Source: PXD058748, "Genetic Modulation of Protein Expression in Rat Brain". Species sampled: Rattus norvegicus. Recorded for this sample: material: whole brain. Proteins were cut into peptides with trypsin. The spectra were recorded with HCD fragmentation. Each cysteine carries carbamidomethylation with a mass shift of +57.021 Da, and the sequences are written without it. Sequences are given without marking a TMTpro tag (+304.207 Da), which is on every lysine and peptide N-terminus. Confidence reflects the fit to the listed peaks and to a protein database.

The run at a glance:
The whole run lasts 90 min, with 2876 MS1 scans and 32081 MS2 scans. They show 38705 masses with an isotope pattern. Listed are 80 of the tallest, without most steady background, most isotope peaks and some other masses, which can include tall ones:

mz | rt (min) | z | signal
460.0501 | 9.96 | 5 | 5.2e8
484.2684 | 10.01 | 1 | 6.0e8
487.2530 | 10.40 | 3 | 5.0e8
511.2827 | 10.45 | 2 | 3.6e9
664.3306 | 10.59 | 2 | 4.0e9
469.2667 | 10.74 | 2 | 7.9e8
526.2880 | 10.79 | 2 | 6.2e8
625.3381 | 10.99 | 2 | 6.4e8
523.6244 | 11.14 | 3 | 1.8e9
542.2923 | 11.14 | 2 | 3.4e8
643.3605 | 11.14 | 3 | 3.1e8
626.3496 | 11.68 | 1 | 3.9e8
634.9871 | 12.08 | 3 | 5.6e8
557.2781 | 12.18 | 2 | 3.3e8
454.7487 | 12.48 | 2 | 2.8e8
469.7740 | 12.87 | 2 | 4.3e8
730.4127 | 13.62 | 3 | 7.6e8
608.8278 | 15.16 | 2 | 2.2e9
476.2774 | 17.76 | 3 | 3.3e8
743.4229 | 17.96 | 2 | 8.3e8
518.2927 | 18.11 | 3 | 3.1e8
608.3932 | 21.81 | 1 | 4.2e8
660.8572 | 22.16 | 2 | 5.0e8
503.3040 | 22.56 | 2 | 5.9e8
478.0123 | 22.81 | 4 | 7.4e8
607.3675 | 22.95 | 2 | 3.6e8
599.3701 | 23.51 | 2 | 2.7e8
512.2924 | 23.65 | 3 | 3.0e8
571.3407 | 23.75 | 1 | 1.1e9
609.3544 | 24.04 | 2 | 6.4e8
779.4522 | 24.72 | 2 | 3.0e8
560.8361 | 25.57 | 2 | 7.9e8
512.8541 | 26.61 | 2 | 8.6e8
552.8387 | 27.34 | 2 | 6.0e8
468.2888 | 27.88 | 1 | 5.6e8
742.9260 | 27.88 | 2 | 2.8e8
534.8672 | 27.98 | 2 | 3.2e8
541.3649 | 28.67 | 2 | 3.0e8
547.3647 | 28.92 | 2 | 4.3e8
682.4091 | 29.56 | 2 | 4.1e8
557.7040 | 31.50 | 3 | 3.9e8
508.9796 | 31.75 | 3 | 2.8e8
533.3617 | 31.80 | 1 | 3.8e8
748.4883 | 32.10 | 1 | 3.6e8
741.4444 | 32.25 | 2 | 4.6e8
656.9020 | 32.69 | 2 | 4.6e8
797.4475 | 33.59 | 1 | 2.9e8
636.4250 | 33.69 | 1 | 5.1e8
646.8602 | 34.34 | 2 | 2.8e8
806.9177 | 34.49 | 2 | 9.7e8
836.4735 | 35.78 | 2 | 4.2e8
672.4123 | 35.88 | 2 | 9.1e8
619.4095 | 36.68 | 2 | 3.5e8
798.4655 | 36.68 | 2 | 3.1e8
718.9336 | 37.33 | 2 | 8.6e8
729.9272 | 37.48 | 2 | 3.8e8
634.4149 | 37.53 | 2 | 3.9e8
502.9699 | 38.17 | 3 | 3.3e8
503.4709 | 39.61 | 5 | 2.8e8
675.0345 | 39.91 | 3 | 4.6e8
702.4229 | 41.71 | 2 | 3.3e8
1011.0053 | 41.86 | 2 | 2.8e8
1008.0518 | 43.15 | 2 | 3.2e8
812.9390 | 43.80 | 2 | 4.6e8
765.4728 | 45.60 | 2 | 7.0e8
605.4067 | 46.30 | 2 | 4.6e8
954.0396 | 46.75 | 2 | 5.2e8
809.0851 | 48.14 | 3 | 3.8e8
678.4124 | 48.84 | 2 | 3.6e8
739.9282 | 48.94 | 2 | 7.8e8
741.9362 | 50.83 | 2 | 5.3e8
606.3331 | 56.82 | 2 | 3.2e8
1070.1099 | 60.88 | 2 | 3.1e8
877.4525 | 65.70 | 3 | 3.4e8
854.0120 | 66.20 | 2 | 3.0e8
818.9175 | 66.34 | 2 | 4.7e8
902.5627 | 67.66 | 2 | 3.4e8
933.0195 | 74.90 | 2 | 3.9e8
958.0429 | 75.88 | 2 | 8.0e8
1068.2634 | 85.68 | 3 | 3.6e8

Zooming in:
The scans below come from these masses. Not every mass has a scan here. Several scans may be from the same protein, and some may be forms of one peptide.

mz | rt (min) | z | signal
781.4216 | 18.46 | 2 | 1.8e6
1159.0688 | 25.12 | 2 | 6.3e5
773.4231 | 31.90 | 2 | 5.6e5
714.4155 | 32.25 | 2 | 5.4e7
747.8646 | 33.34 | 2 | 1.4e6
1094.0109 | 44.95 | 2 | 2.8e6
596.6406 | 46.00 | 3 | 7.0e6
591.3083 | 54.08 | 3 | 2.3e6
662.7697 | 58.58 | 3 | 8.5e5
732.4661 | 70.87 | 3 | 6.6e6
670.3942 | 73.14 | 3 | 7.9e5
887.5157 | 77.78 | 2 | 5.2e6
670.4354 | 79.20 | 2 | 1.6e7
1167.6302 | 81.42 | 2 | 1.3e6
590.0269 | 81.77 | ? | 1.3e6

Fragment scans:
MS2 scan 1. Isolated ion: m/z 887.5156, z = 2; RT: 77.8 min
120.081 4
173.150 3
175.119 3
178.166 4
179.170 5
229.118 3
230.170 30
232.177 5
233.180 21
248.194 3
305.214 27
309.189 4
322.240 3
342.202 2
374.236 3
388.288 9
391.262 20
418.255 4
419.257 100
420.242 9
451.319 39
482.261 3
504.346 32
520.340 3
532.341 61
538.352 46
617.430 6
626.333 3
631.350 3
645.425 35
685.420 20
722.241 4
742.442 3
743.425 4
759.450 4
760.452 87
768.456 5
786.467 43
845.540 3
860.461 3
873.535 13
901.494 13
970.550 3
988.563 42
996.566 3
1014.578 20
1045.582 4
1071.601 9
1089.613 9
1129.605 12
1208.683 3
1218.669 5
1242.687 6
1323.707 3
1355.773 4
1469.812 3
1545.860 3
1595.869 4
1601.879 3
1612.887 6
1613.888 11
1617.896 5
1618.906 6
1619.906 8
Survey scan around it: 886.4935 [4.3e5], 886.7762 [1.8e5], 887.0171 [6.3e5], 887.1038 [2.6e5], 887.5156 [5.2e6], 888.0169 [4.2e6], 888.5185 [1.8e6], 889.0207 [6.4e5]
Ions assigned: 451.319 is y1 +K, 538.352 is y2 +S, 685.420 is y3 +F, 786.467 is y4 +T, 901.494 is y5 +D, 1014.578 is y6 +L, 1129.605 is y7 +D, 1242.687 is y8 +L, 1355.773 is y9 +L, 419.257 is b1 +N, 532.341 is b2 +L, 645.425 is b3 +L, 760.452 is b4 +D, 873.535 is b5 +L, 988.563 is b6 +D, 1089.613 is b7 +T, 1323.707 is b9 +FS, 520.340 is y2-18, 768.456 is y4-18, 996.566 is y6-18, 742.442 is b4-18, 743.425 is b4-17, 970.550 is b6-18, 1071.601 is b7-18, 1218.669 is b8-18, 391.262 is a1, 504.346 is a2, 617.430 is a3, 845.540 is a5, 229.118 is int LD, 342.202 is int LLD, 120.081 is Imm-F, 305.214 is whole tag
Possible identities: {"NLLDLDTFSK": 0.99}
Protein: Copine-9 (Cpne9, Q5BJS7)

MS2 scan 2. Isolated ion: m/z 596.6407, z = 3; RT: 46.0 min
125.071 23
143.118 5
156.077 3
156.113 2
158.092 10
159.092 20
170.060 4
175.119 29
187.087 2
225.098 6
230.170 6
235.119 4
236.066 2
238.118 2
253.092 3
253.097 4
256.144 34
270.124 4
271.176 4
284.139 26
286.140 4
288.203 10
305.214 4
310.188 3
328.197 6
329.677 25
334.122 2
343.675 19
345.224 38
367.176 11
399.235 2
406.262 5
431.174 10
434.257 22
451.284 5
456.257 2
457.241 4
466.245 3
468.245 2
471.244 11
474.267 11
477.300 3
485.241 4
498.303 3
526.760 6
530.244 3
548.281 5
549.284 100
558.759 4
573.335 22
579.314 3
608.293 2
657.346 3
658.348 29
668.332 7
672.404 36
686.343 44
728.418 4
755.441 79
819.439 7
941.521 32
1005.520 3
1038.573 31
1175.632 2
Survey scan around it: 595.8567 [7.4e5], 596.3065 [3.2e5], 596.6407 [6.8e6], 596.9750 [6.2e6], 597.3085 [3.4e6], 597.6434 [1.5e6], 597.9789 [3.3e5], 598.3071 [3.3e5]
Ions assigned: 175.119 is y1 +R, 288.203 is y2 +I, 345.224 is y3 +G, 474.267 is y4 +E, 573.335 is y5 +V, 672.404 is y6 +V, 819.439 is y7 +M[+15.9949], 1005.520 is y8 +W, 434.257 is b1 +E, 549.284 is b2 +D, 686.343 is b3 +H, 343.675 is b3^2, 485.241 is b5^2 +PW, 558.759 is b6^2 +M[+15.9949], 608.293 is b7^2 +V, 158.092 is y1-17, 271.176 is y2-17, 328.197 is y3-17, 456.257 is y4-18, 457.241 is y4-17, 755.441 is y7-64, 941.521 is y8-64, 1038.573 is y9-64, 1175.632 is y10-64, 668.332 is b3-18, 406.262 is a1, 658.348 is a3, 225.098 is int DH-28, 235.119 is int HP, 253.092 is int DH, 256.144 is int PW-28, 284.139 is int PW, 286.140 is int VEG, 334.122 is int WM[+15.9949], 431.174 is int PWM[+15.9949], 530.244 is int PWM[+15.9949]V, 159.092 is Imm-W, 305.214 is whole tag
Possible identities: {"EDHPWM[+15.9949]VVEGIR": 0.99}
Protein: Fibronectin type III and SPRY domain-containing protein 1 (Fsd1, A0A9K3Y875)

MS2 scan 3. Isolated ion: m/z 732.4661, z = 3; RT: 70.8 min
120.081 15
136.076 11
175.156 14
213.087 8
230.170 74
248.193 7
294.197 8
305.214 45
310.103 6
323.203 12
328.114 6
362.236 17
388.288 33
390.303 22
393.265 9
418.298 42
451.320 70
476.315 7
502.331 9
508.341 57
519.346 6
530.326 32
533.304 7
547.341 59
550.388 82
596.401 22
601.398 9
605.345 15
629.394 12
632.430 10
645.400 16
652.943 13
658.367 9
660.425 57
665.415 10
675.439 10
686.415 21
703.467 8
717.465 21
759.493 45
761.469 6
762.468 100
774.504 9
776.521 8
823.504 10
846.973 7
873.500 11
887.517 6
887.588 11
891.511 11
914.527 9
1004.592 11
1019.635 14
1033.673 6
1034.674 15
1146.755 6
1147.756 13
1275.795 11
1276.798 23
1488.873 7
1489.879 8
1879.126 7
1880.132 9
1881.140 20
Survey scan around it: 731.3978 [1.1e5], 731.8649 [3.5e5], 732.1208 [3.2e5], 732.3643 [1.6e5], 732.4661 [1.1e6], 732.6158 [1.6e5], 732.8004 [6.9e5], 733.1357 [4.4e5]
Ions assigned: 451.320 is y1 +K, 550.388 is y2 +V, 665.415 is y3 +D, 762.468 is y4 +P, 891.511 is y5 +E, 1004.592 is y6 +L, 418.298 is b1 +L, 547.341 is b2 +E, 660.425 is b3 +L, 759.493 is b4 +V, 596.401 is b5^2 +K, 652.943 is b6^2 +L, 717.465 is b7^2 +E, 823.504 is b9^2 +PD, 873.500 is y5-18, 390.303 is a1, 519.346 is a2, 632.430 is a3, 213.087 is int PD, 675.439 is int KLE, 774.504 is int ELVK, 305.214 is whole tag
Possible identities: {"LELVKLEPDVK": 0.99}
Protein: NADH dehydrogenase [ubiquinone] 1 alpha subcomplex subunit 5 (Ndufa5, Q63362)

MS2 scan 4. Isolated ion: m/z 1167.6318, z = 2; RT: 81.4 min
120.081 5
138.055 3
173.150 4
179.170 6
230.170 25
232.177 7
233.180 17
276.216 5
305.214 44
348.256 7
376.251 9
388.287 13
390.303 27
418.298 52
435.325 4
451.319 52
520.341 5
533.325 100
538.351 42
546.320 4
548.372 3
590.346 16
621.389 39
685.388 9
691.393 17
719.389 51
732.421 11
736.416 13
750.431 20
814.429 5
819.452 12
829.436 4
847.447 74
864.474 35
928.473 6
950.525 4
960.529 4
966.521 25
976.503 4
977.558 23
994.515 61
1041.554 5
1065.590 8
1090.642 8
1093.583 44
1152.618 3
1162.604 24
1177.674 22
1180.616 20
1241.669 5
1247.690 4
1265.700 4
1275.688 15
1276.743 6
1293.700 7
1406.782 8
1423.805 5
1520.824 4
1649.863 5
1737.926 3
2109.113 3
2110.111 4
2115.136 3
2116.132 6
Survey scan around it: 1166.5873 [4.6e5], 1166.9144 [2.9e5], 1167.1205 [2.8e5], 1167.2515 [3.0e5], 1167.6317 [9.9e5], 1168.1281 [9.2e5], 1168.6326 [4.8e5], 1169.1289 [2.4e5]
Ions assigned: 451.319 is y1 +K, 538.351 is y2 +S, 685.388 is y3 +M[+15.9949], 814.429 is y4 +E, 928.473 is y5 +N, 1041.554 is y6 +L, 1241.669 is y8 +SL, 418.298 is b1 +L, 533.325 is b2 +D, 590.346 is b3 +G, 719.389 is b4 +E, 847.447 is b5 +Q, 994.515 is b6 +F, 1093.583 is b7 +V, 1180.616 is b8 +S, 1293.700 is b9 +L, 1406.782 is b10 +L, 1520.824 is b11 +N, 1649.863 is b12 +E, 520.341 is y2-18, 621.389 is y3-64, 750.431 is y4-64, 864.474 is y5-64, 977.558 is y6-64, 1090.642 is y7-64, 1177.674 is y8-64, 1276.743 is y9-64, 1423.805 is y10-64, 1737.926 is y13-64, 829.436 is b5-18, 976.503 is b6-18, 1162.604 is b8-18, 1275.688 is b9-18, 390.303 is a1, 691.393 is a4, 819.452 is a5, 966.521 is a6, 1065.590 is a7, 1152.618 is a8, 1265.700 is a9, 120.081 is Imm-F, 305.214 is whole tag
Possible identities: {"LDGEQFVSLLNEM[+15.9949]SK": 0.99}
Protein: ATP-binding cassette, subfamily A (ABC1), member 8a (Abca8a, D3ZCF8)

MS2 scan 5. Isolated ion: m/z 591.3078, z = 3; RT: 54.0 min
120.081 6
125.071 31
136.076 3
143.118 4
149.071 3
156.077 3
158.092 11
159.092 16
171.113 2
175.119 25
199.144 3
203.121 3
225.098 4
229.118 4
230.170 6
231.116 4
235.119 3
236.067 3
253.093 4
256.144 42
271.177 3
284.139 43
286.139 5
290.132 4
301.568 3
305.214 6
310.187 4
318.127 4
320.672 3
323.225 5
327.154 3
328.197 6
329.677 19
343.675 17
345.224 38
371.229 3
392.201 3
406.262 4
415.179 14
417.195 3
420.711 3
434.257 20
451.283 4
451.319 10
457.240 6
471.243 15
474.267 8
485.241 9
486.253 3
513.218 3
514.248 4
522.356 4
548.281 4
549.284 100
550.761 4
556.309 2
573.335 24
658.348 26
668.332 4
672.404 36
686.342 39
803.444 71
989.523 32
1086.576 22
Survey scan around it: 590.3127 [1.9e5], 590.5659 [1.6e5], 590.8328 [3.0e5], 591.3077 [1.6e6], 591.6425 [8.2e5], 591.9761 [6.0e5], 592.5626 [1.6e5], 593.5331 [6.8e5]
Compared with scan 2, the neutral mass is about 16.00 Da lighter. The peaks in common include scan 2's b3, b3^2, b5^2, y1, y3, y4, y5 and y6. Moved by the same mass, divided by the ion's charge: that scan's b6^2 to 550.761, y7 to 803.444, y8 to 989.523.
Ions assigned: 175.119 is y1 +R, 345.224 is y3 +GI, 474.267 is y4 +E, 573.335 is y5 +V, 672.404 is y6 +V, 803.444 is y7 +M, 989.523 is y8 +W, 1086.576 is y9 +P, 434.257 is b1 +E, 549.284 is b2 +D, 686.342 is b3 +H, 343.675 is b3^2, 392.201 is b4^2 +P, 485.241 is b5^2 +W, 550.761 is b6^2 +M, 158.092 is y1-17, 271.177 is y2-17, 328.197 is y3-17, 457.240 is y4-17, 556.309 is y5-17, 668.332 is b3-18, 406.262 is a1, 658.348 is a3, 143.118 is int GI-28, 171.113 is int GI, 199.144 is int VV, 203.121 is int MV-28, 225.098 is int DH-28, 229.118 is int VE, 231.116 is int MV, 235.119 is int HP, 253.093 is int DH, 256.144 is int PW-28, 284.139 is int PW, 286.139 is int VEG, 290.132 is int WM-28, 318.127 is int WM, 415.179 is int PWM, 417.195 is int WMV, 514.248 is int PWMV, 159.092 is Imm-W, 305.214 is whole tag
Possible identities: {"EDHPWMVVEGIR": 0.99}
Protein: Fibronectin type III and SPRY domain-containing protein 1 (Fsd1, A0A9K3Y875)

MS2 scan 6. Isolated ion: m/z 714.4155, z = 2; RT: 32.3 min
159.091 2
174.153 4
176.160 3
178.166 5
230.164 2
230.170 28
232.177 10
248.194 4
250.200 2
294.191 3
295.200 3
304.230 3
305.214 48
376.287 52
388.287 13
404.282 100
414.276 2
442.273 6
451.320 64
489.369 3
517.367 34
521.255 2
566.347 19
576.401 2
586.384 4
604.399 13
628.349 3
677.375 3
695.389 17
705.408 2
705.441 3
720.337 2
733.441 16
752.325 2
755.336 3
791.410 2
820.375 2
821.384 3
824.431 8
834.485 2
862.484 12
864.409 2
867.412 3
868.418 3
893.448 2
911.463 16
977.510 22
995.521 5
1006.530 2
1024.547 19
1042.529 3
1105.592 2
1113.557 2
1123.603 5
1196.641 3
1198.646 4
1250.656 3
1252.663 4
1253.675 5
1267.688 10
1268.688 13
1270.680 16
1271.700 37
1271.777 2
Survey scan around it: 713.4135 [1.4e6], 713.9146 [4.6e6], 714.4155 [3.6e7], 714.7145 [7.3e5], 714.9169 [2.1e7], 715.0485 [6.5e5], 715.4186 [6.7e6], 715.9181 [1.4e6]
Ions assigned: 451.320 is y1 +K, 566.347 is y2 +D, 695.389 is y3 +E, 824.431 is y4 +E, 911.463 is y5 +S, 1024.547 is y6 +L, 404.282 is b1 +V, 517.367 is b2 +L, 604.399 is b3 +S, 733.441 is b4 +E, 862.484 is b5 +E, 977.510 is b6 +D, 677.375 is y3-18, 893.448 is y5-18, 1006.530 is y6-18, 586.384 is b3-18, 376.287 is a1, 489.369 is a2, 576.401 is a3, 705.441 is a4, 834.485 is a5, 705.408 is prec-18^2, 305.214 is whole tag
Possible identities: {"VLSEEDK": 0.99}
Protein: a variant or close relative of Hemoglobin subunit alpha-1/2 (Hba1, P01946)

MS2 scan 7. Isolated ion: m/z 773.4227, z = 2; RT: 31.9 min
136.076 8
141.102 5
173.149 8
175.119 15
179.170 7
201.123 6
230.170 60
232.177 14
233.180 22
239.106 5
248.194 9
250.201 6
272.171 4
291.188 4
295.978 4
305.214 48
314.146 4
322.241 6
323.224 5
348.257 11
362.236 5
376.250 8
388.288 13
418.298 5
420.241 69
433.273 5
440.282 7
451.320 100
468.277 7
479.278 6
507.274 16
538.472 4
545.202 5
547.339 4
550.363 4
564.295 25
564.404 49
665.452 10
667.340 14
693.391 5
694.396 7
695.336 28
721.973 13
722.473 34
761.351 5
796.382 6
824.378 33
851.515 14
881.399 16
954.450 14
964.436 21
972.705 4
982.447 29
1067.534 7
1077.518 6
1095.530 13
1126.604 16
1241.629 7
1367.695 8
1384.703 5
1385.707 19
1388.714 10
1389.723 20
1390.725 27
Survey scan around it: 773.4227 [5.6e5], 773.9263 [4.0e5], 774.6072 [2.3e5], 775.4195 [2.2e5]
Ions assigned: 451.320 is y1 +K, 564.404 is y2 +L, 665.452 is y3 +T, 722.473 is y4 +G, 851.515 is y5 +E, 1126.604 is y8 +SGM, 420.241 is b1 +D, 507.274 is b2 +S, 564.295 is b3 +G, 695.336 is b4 +M, 824.378 is b5 +E, 881.399 is b6 +G, 982.447 is b7 +T, 1095.530 is b8 +L, 964.436 is b7-18, 1077.518 is b8-18, 479.278 is a2, 667.340 is a4, 796.382 is a5, 954.450 is a7, 1067.534 is a8, 305.214 is whole tag
Possible identities: {"DSGMEGTLK": 0.99}
Protein: Protein phosphatase 1, regulatory subunit 13B (Ppp1r13b, A0ABK0LM46)

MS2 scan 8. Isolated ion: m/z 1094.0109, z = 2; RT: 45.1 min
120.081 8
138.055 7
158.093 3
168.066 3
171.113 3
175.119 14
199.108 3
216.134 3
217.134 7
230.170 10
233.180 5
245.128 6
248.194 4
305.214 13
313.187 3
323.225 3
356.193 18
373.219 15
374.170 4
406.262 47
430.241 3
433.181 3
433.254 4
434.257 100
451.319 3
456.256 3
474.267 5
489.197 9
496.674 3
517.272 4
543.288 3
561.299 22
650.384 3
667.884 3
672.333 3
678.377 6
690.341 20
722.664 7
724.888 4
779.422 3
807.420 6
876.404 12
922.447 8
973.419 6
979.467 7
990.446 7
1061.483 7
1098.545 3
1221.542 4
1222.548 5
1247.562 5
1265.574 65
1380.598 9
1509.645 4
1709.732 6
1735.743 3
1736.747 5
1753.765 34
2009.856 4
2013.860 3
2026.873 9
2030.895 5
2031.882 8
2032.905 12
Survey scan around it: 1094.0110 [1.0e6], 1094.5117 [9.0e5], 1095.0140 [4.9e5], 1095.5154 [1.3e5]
Ions assigned: 175.119 is y1 +R, 373.219 is y3 +PT, 474.267 is y4 +T, 561.299 is y5 +S, 690.341 is y6 +E, 876.404 is y8 +GE, 990.446 is y9 +N, 1061.483 is y10 +A, 1265.574 is y12 +GF, 1380.598 is y13 +D, 1509.645 is y14 +E, 1753.765 is y16 +PF, 434.257 is b1 +E, 678.377 is b3 +PF, 807.420 is b4 +E, 922.447 is b5 +D, 979.467 is b6 +G, 158.093 is y1-17, 356.193 is y3-17, 456.256 is y4-18, 543.288 is y5-18, 672.333 is y6-18, 973.419 is y9-17, 1247.562 is y12-18, 1735.743 is y16-18, 1736.747 is y16-17, 406.262 is a1, 650.384 is a3, 779.422 is a4, 171.113 is int TP-28, 199.108 is int TP, 217.134 is int PF-28, 245.128 is int PF, 374.170 is int PFE, 489.197 is int PFED, 120.081 is Imm-F, 305.214 is whole tag
Possible identities: {"EPFEDGFANGEESTPTR": 0.99}
Protein: Solute carrier family 12 member 2 (Slc12a2, E9PTX9)

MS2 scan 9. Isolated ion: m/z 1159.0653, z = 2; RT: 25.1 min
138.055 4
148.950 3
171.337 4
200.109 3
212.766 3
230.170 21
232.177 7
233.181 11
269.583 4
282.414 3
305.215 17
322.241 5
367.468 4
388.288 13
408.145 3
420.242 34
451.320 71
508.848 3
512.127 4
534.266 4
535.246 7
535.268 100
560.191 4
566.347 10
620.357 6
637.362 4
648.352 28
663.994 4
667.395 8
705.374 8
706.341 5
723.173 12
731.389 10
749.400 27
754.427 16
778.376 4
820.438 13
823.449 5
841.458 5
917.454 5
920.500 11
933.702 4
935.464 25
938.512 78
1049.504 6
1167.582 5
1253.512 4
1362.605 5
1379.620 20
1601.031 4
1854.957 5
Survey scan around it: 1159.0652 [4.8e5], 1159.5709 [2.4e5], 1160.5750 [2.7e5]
Ions assigned: 451.320 is y1 +K, 566.347 is y2 +D, 667.395 is y3 +T, 754.427 is y4 +S, 841.458 is y5 +S, 938.512 is y6 +P, 1167.582 is y8 +ND, 420.242 is b1 +D, 535.268 is b2 +D, 648.352 is b3 +I, 749.400 is b4 +T, 820.438 is b5 +A, 935.464 is b6 +D, 1049.504 is b7 +N, 1379.620 is b10 +TND, 823.449 is y5-18, 920.500 is y6-18, 731.389 is b4-18, 917.454 is b6-18, 1362.605 is b10-17, 620.357 is a3, 305.215 is whole tag
Possible identities: {"DDITADNTNDPSSTDK": 0.99}
Protein: SR-related CTD-associated factor 11 (Scaf11, A0A8I6GKB6)

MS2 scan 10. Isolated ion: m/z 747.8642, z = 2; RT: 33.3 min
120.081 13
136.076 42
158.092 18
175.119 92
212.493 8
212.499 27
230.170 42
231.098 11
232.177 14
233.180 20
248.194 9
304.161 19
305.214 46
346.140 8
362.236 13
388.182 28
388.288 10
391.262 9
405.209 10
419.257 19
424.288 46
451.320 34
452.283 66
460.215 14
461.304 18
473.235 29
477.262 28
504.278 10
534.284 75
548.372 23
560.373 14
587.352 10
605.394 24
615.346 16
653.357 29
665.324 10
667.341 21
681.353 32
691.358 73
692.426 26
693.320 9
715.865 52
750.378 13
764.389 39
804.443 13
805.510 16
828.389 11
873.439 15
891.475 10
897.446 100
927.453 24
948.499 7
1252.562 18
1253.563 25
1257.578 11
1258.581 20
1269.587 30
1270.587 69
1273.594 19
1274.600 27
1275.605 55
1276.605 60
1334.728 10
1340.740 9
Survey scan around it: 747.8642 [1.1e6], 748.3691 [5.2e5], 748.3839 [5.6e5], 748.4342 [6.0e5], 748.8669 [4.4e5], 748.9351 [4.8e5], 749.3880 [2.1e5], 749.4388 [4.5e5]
Ions assigned: 175.119 is y1 +R, 304.161 is y2 +E, 405.209 is y3 +T, 504.278 is y4 +V, 667.341 is y5 +Y, 419.257 is b1 +N, 534.284 is b2 +D, 681.353 is b3 +F, 828.389 is b4 +M[+15.9949], 158.092 is y1-17, 388.182 is y3-17, 750.378 is y6-64, 897.446 is y7-64, 764.389 is b4-64, 927.453 is b5-64, 391.262 is a1, 653.357 is a3, 715.865 is prec-64^2, 120.081 is Imm-F, 136.076 is Imm-Y, 305.214 is whole tag
Possible identities: {"NDFM[+15.9949]YVTER": 0.99}
Protein: Ankyrin 3 (Ank3, A0ABK0M8U1)

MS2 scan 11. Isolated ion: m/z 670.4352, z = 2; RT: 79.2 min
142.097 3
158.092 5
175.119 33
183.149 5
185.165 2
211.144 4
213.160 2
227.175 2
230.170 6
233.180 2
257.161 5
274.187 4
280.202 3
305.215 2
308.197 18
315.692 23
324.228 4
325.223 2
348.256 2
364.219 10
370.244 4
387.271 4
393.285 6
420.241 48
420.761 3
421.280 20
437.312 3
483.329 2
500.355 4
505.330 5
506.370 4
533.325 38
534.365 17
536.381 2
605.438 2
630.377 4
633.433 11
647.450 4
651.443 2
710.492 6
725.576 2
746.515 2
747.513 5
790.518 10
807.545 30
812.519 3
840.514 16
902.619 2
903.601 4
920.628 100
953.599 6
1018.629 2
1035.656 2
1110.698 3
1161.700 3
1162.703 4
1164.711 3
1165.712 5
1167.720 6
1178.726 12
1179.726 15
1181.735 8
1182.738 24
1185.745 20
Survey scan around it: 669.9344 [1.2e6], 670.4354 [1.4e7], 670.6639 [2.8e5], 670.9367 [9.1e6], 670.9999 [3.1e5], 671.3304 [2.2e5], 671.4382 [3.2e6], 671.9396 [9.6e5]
Ions assigned: 175.119 is y1 +R, 274.187 is y2 +V, 387.271 is y3 +L, 500.355 is y4 +L, 710.492 is y6 +PI, 807.545 is y7 +P, 920.628 is y8 +L, 420.241 is b1 +D, 533.325 is b2 +L, 630.377 is b3 +P, 840.514 is b5 +PI, 953.599 is b6 +L, 158.092 is y1-17, 257.161 is y2-17, 370.244 is y3-17, 483.329 is y4-17, 790.518 is y7-17, 903.601 is y8-17, 505.330 is a2, 812.519 is a5, 183.149 is int LP-28, 185.165 is int LV-28, 211.144 is int LP, 213.160 is int LV, 227.175 is int IL, 308.197 is int LPP, 324.228 is int PIL, 421.280 is int LPPI, 437.312 is int PILL, 534.365 is int PPILL, 536.381 is int PILLV, 633.433 is int PPILLV, 305.215 is whole tag
Possible identities: {"DLPPILLVR": 0.99}
Protein: Solute carrier family 12 member 2 (Slc12a2, E9PTX9)

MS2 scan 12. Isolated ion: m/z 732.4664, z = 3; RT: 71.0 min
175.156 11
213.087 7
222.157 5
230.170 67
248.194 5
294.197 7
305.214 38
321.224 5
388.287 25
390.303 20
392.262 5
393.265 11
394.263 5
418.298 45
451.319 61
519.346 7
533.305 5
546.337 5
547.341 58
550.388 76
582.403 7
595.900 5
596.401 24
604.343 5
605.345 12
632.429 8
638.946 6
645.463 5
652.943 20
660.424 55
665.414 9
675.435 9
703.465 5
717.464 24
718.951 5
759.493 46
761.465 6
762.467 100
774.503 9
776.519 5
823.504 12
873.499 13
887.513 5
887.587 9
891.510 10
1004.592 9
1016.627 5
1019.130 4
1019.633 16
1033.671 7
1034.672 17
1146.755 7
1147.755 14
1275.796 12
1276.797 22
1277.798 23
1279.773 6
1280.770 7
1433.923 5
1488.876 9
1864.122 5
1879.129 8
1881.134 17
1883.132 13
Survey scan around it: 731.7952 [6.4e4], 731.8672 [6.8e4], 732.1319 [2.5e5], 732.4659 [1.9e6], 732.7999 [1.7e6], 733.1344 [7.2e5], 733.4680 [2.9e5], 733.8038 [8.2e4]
The same precursor as scan 3 and at about the same time. The peaks in common include that scan's b7^2, b9^2, y1, y2, y3, y4, y5 and y6.
Ions assigned: 451.319 is y1 +K, 550.388 is y2 +V, 665.414 is y3 +D, 762.467 is y4 +P, 891.510 is y5 +E, 1004.592 is y6 +L, 718.951 is y7^2 +K, 418.298 is b1 +L, 547.341 is b2 +E, 660.424 is b3 +L, 759.493 is b4 +V, 596.401 is b5^2 +K, 652.943 is b6^2 +L, 1433.923 is b7 +E, 717.464 is b7^2, 823.504 is b9^2 +PD, 873.499 is y5-18, 390.303 is a1, 519.346 is a2, 632.429 is a3, 213.087 is int PD, 645.463 is int LVK, 675.435 is int KLE, 774.503 is int ELVK, 305.214 is whole tag
Possible identities: {"LELVKLEPDVK": 0.99}
Protein: NADH dehydrogenase [ubiquinone] 1 alpha subcomplex subunit 5 (Ndufa5, Q63362)

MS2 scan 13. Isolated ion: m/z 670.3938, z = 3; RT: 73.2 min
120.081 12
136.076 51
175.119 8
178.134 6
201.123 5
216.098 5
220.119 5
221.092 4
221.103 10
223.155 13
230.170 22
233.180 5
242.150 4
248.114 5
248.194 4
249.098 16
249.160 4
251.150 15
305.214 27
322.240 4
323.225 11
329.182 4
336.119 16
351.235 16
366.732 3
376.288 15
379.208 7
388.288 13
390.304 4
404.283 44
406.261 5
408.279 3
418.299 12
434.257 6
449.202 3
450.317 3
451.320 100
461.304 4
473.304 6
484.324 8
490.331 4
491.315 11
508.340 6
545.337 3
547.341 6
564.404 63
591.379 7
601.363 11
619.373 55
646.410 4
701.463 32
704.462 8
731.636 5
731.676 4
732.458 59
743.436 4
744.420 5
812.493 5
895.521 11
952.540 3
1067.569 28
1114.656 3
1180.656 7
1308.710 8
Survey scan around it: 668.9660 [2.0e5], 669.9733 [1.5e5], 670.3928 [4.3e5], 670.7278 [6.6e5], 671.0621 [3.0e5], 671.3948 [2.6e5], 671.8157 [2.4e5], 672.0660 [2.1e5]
Ions assigned: 451.320 is y1 +K, 564.404 is y2 +L, 701.463 is y3 +H, 351.235 is y3^2, 1114.656 is y7, 404.283 is b1 +V, 491.315 is b2 +S, 619.373 is b3 +Q, 732.458 is b4 +L, 895.521 is b5 +Y, 952.540 is b6 +G, 1067.569 is b7 +D, 1180.656 is b8 +L, 1308.710 is b9 +Q, 812.493 is y4-17, 473.304 is b2-18, 601.363 is b3-18, 376.288 is a1, 591.379 is a3, 704.462 is a4, 216.098 is int SQ, 221.092 is int YG, 223.155 is int HL-28, 242.150 is int QL, 251.150 is int HL, 329.182 is int SQL, 336.119 is int YGD, 379.208 is int LQH, 449.202 is int LYGD, 136.076 is Imm-Y, 305.214 is whole tag
Possible identities: {"VSQLYGDLQHLK": 0.99}
Protein: Succinate dehydrogenase [ubiquinone] flavoprotein subunit, mitochondrial (Sdha, Q920L2)

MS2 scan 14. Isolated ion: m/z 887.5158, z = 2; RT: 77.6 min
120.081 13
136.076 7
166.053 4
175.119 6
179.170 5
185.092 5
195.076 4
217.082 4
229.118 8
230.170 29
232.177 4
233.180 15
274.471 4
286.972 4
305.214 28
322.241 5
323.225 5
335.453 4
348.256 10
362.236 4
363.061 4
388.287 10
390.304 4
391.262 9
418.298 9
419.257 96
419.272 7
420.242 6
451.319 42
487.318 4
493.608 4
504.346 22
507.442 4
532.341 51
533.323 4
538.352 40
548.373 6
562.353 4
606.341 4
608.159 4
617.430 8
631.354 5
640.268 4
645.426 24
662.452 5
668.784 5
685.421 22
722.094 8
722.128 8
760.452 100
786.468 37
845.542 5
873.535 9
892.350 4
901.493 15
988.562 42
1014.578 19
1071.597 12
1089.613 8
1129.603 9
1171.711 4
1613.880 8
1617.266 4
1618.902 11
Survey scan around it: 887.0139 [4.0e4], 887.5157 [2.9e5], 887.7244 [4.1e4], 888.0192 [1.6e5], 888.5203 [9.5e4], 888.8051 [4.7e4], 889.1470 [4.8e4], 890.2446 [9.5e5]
Same precursor as scan 1 and at about the same time. Recurring here: that scan's b7, y1, y2, y3, y4, y5, y6 and y7.
Ions assigned: 451.319 is y1 +K, 538.352 is y2 +S, 685.421 is y3 +F, 786.468 is y4 +T, 901.493 is y5 +D, 1014.578 is y6 +L, 1129.603 is y7 +D, 419.257 is b1 +N, 532.341 is b2 +L, 645.426 is b3 +L, 760.452 is b4 +D, 873.535 is b5 +L, 988.562 is b6 +D, 1089.613 is b7 +T, 1071.597 is b7-18, 391.262 is a1, 504.346 is a2, 617.430 is a3, 845.542 is a5, 217.082 is int DT, 229.118 is int LD, 120.081 is Imm-F, 305.214 is whole tag
Possible identities: {"NLLDLDTFSK": 0.99}
Protein: Copine-9 (Cpne9, Q5BJS7)

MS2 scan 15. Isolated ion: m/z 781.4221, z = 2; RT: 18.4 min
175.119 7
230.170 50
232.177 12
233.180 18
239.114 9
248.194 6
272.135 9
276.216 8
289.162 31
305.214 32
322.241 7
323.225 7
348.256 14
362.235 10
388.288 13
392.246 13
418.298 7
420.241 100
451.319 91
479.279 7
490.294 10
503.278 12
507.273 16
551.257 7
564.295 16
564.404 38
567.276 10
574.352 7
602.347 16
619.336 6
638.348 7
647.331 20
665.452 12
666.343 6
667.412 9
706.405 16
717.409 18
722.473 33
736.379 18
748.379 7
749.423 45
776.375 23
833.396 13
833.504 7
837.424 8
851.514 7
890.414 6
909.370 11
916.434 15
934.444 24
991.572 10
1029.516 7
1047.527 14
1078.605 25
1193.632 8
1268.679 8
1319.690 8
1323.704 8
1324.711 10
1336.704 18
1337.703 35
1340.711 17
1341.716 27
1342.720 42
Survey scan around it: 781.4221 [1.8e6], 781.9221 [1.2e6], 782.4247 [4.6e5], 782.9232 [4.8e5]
Compared with scan 7, the neutral mass is about 16.00 Da heavier. The peaks in common include scan 7's b1, b2, b3, y1, y2, y3, y4 and y5.
Ions assigned: 451.319 is y1 +K, 564.404 is y2 +L, 665.452 is y3 +T, 722.473 is y4 +G, 851.514 is y5 +E, 420.241 is b1 +D, 507.273 is b2 +S, 564.295 is b3 +G, 833.504 is y5-18, 991.572 is y7-64, 1078.605 is y8-64, 647.331 is b4-64, 776.375 is b5-64, 833.396 is b6-64, 934.444 is b7-64, 1047.527 is b8-64, 392.246 is a1, 479.279 is a2, 749.423 is prec-64^2, 305.214 is whole tag
Possible identities: {"DSGM[+15.9949]EGTLK": 0.99}
Protein: Protein phosphatase 1, regulatory subunit 13B (Ppp1r13b, A0ABK0LM46)

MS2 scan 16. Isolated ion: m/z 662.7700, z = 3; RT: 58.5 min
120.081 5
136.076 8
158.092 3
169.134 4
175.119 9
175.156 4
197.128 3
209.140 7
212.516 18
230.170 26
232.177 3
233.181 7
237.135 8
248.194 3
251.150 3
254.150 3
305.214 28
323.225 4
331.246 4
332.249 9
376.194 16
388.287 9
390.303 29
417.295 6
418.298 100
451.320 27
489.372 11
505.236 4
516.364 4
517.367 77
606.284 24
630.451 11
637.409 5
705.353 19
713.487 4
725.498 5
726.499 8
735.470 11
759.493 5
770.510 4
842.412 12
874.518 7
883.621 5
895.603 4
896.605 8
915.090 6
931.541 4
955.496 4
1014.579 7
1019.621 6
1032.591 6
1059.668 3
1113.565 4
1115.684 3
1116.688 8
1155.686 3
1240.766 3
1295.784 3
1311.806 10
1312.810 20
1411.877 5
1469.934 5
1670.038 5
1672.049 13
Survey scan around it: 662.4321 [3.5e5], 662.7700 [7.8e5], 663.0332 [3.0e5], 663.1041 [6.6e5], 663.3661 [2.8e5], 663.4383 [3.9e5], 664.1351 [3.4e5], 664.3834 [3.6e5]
Ions assigned: 451.320 is y1 +K, 883.621 is y2 +K, 637.409 is y6^2, 1469.934 is y8 +PV, 735.470 is y8^2, 418.298 is b1 +L, 517.367 is b2 +V, 713.487 is b4 +PV, 770.510 is b5 +G, 759.493 is b9-18^2, 390.303 is a1, 489.372 is a2, 169.134 is int VP-28, 197.128 is int VP, 254.150 is int PVG, 136.076 is Imm-Y, 305.214 is whole tag
Possible identities: {"LVPVGYGIKK": 0.99}
Protein: Elongation factor 1-beta (Eef1b2, A6IPG1)

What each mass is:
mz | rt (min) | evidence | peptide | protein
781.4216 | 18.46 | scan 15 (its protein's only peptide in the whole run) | DSGM[+15.9949]EGTLK | Ppp1r13b (rests on one peptide)
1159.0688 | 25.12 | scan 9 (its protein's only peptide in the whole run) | DDITADNTNDPSSTDK | Scaf11 (rests on one peptide)
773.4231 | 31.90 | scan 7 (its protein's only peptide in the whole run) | DSGMEGTLK | Ppp1r13b (rests on one peptide)
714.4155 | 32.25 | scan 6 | VLSEEDK | a variant or close relative of Hba1
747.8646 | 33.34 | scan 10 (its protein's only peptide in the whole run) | NDFM[+15.9949]YVTER | Ank3 (rests on one peptide)
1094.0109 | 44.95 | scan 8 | EPFEDGFANGEESTPTR | Slc12a2
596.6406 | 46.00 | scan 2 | EDHPWM[+15.9949]VVEGIR | Fsd1
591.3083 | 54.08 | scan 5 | EDHPWMVVEGIR | Fsd1
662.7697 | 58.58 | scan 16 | LVPVGYGIKK | Eef1b2
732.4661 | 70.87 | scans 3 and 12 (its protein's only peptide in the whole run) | LELVKLEPDVK | Ndufa5 (rests on one peptide)
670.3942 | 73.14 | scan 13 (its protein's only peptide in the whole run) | VSQLYGDLQHLK | Sdha (rests on one peptide)
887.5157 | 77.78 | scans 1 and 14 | NLLDLDTFSK | Cpne9
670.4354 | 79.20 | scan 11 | DLPPILLVR | Slc12a2
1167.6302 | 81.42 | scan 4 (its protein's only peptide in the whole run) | LDGEQFVSLLNEM[+15.9949]SK | Abca8a (rests on one peptide)
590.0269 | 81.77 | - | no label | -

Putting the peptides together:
- Scans 8 and 11: 2 peptides of Solute carrier family 12 member 2 (Slc12a2, E9PTX9). These scans cover residues 244-260 and 1184-1192 of its 1203 residues.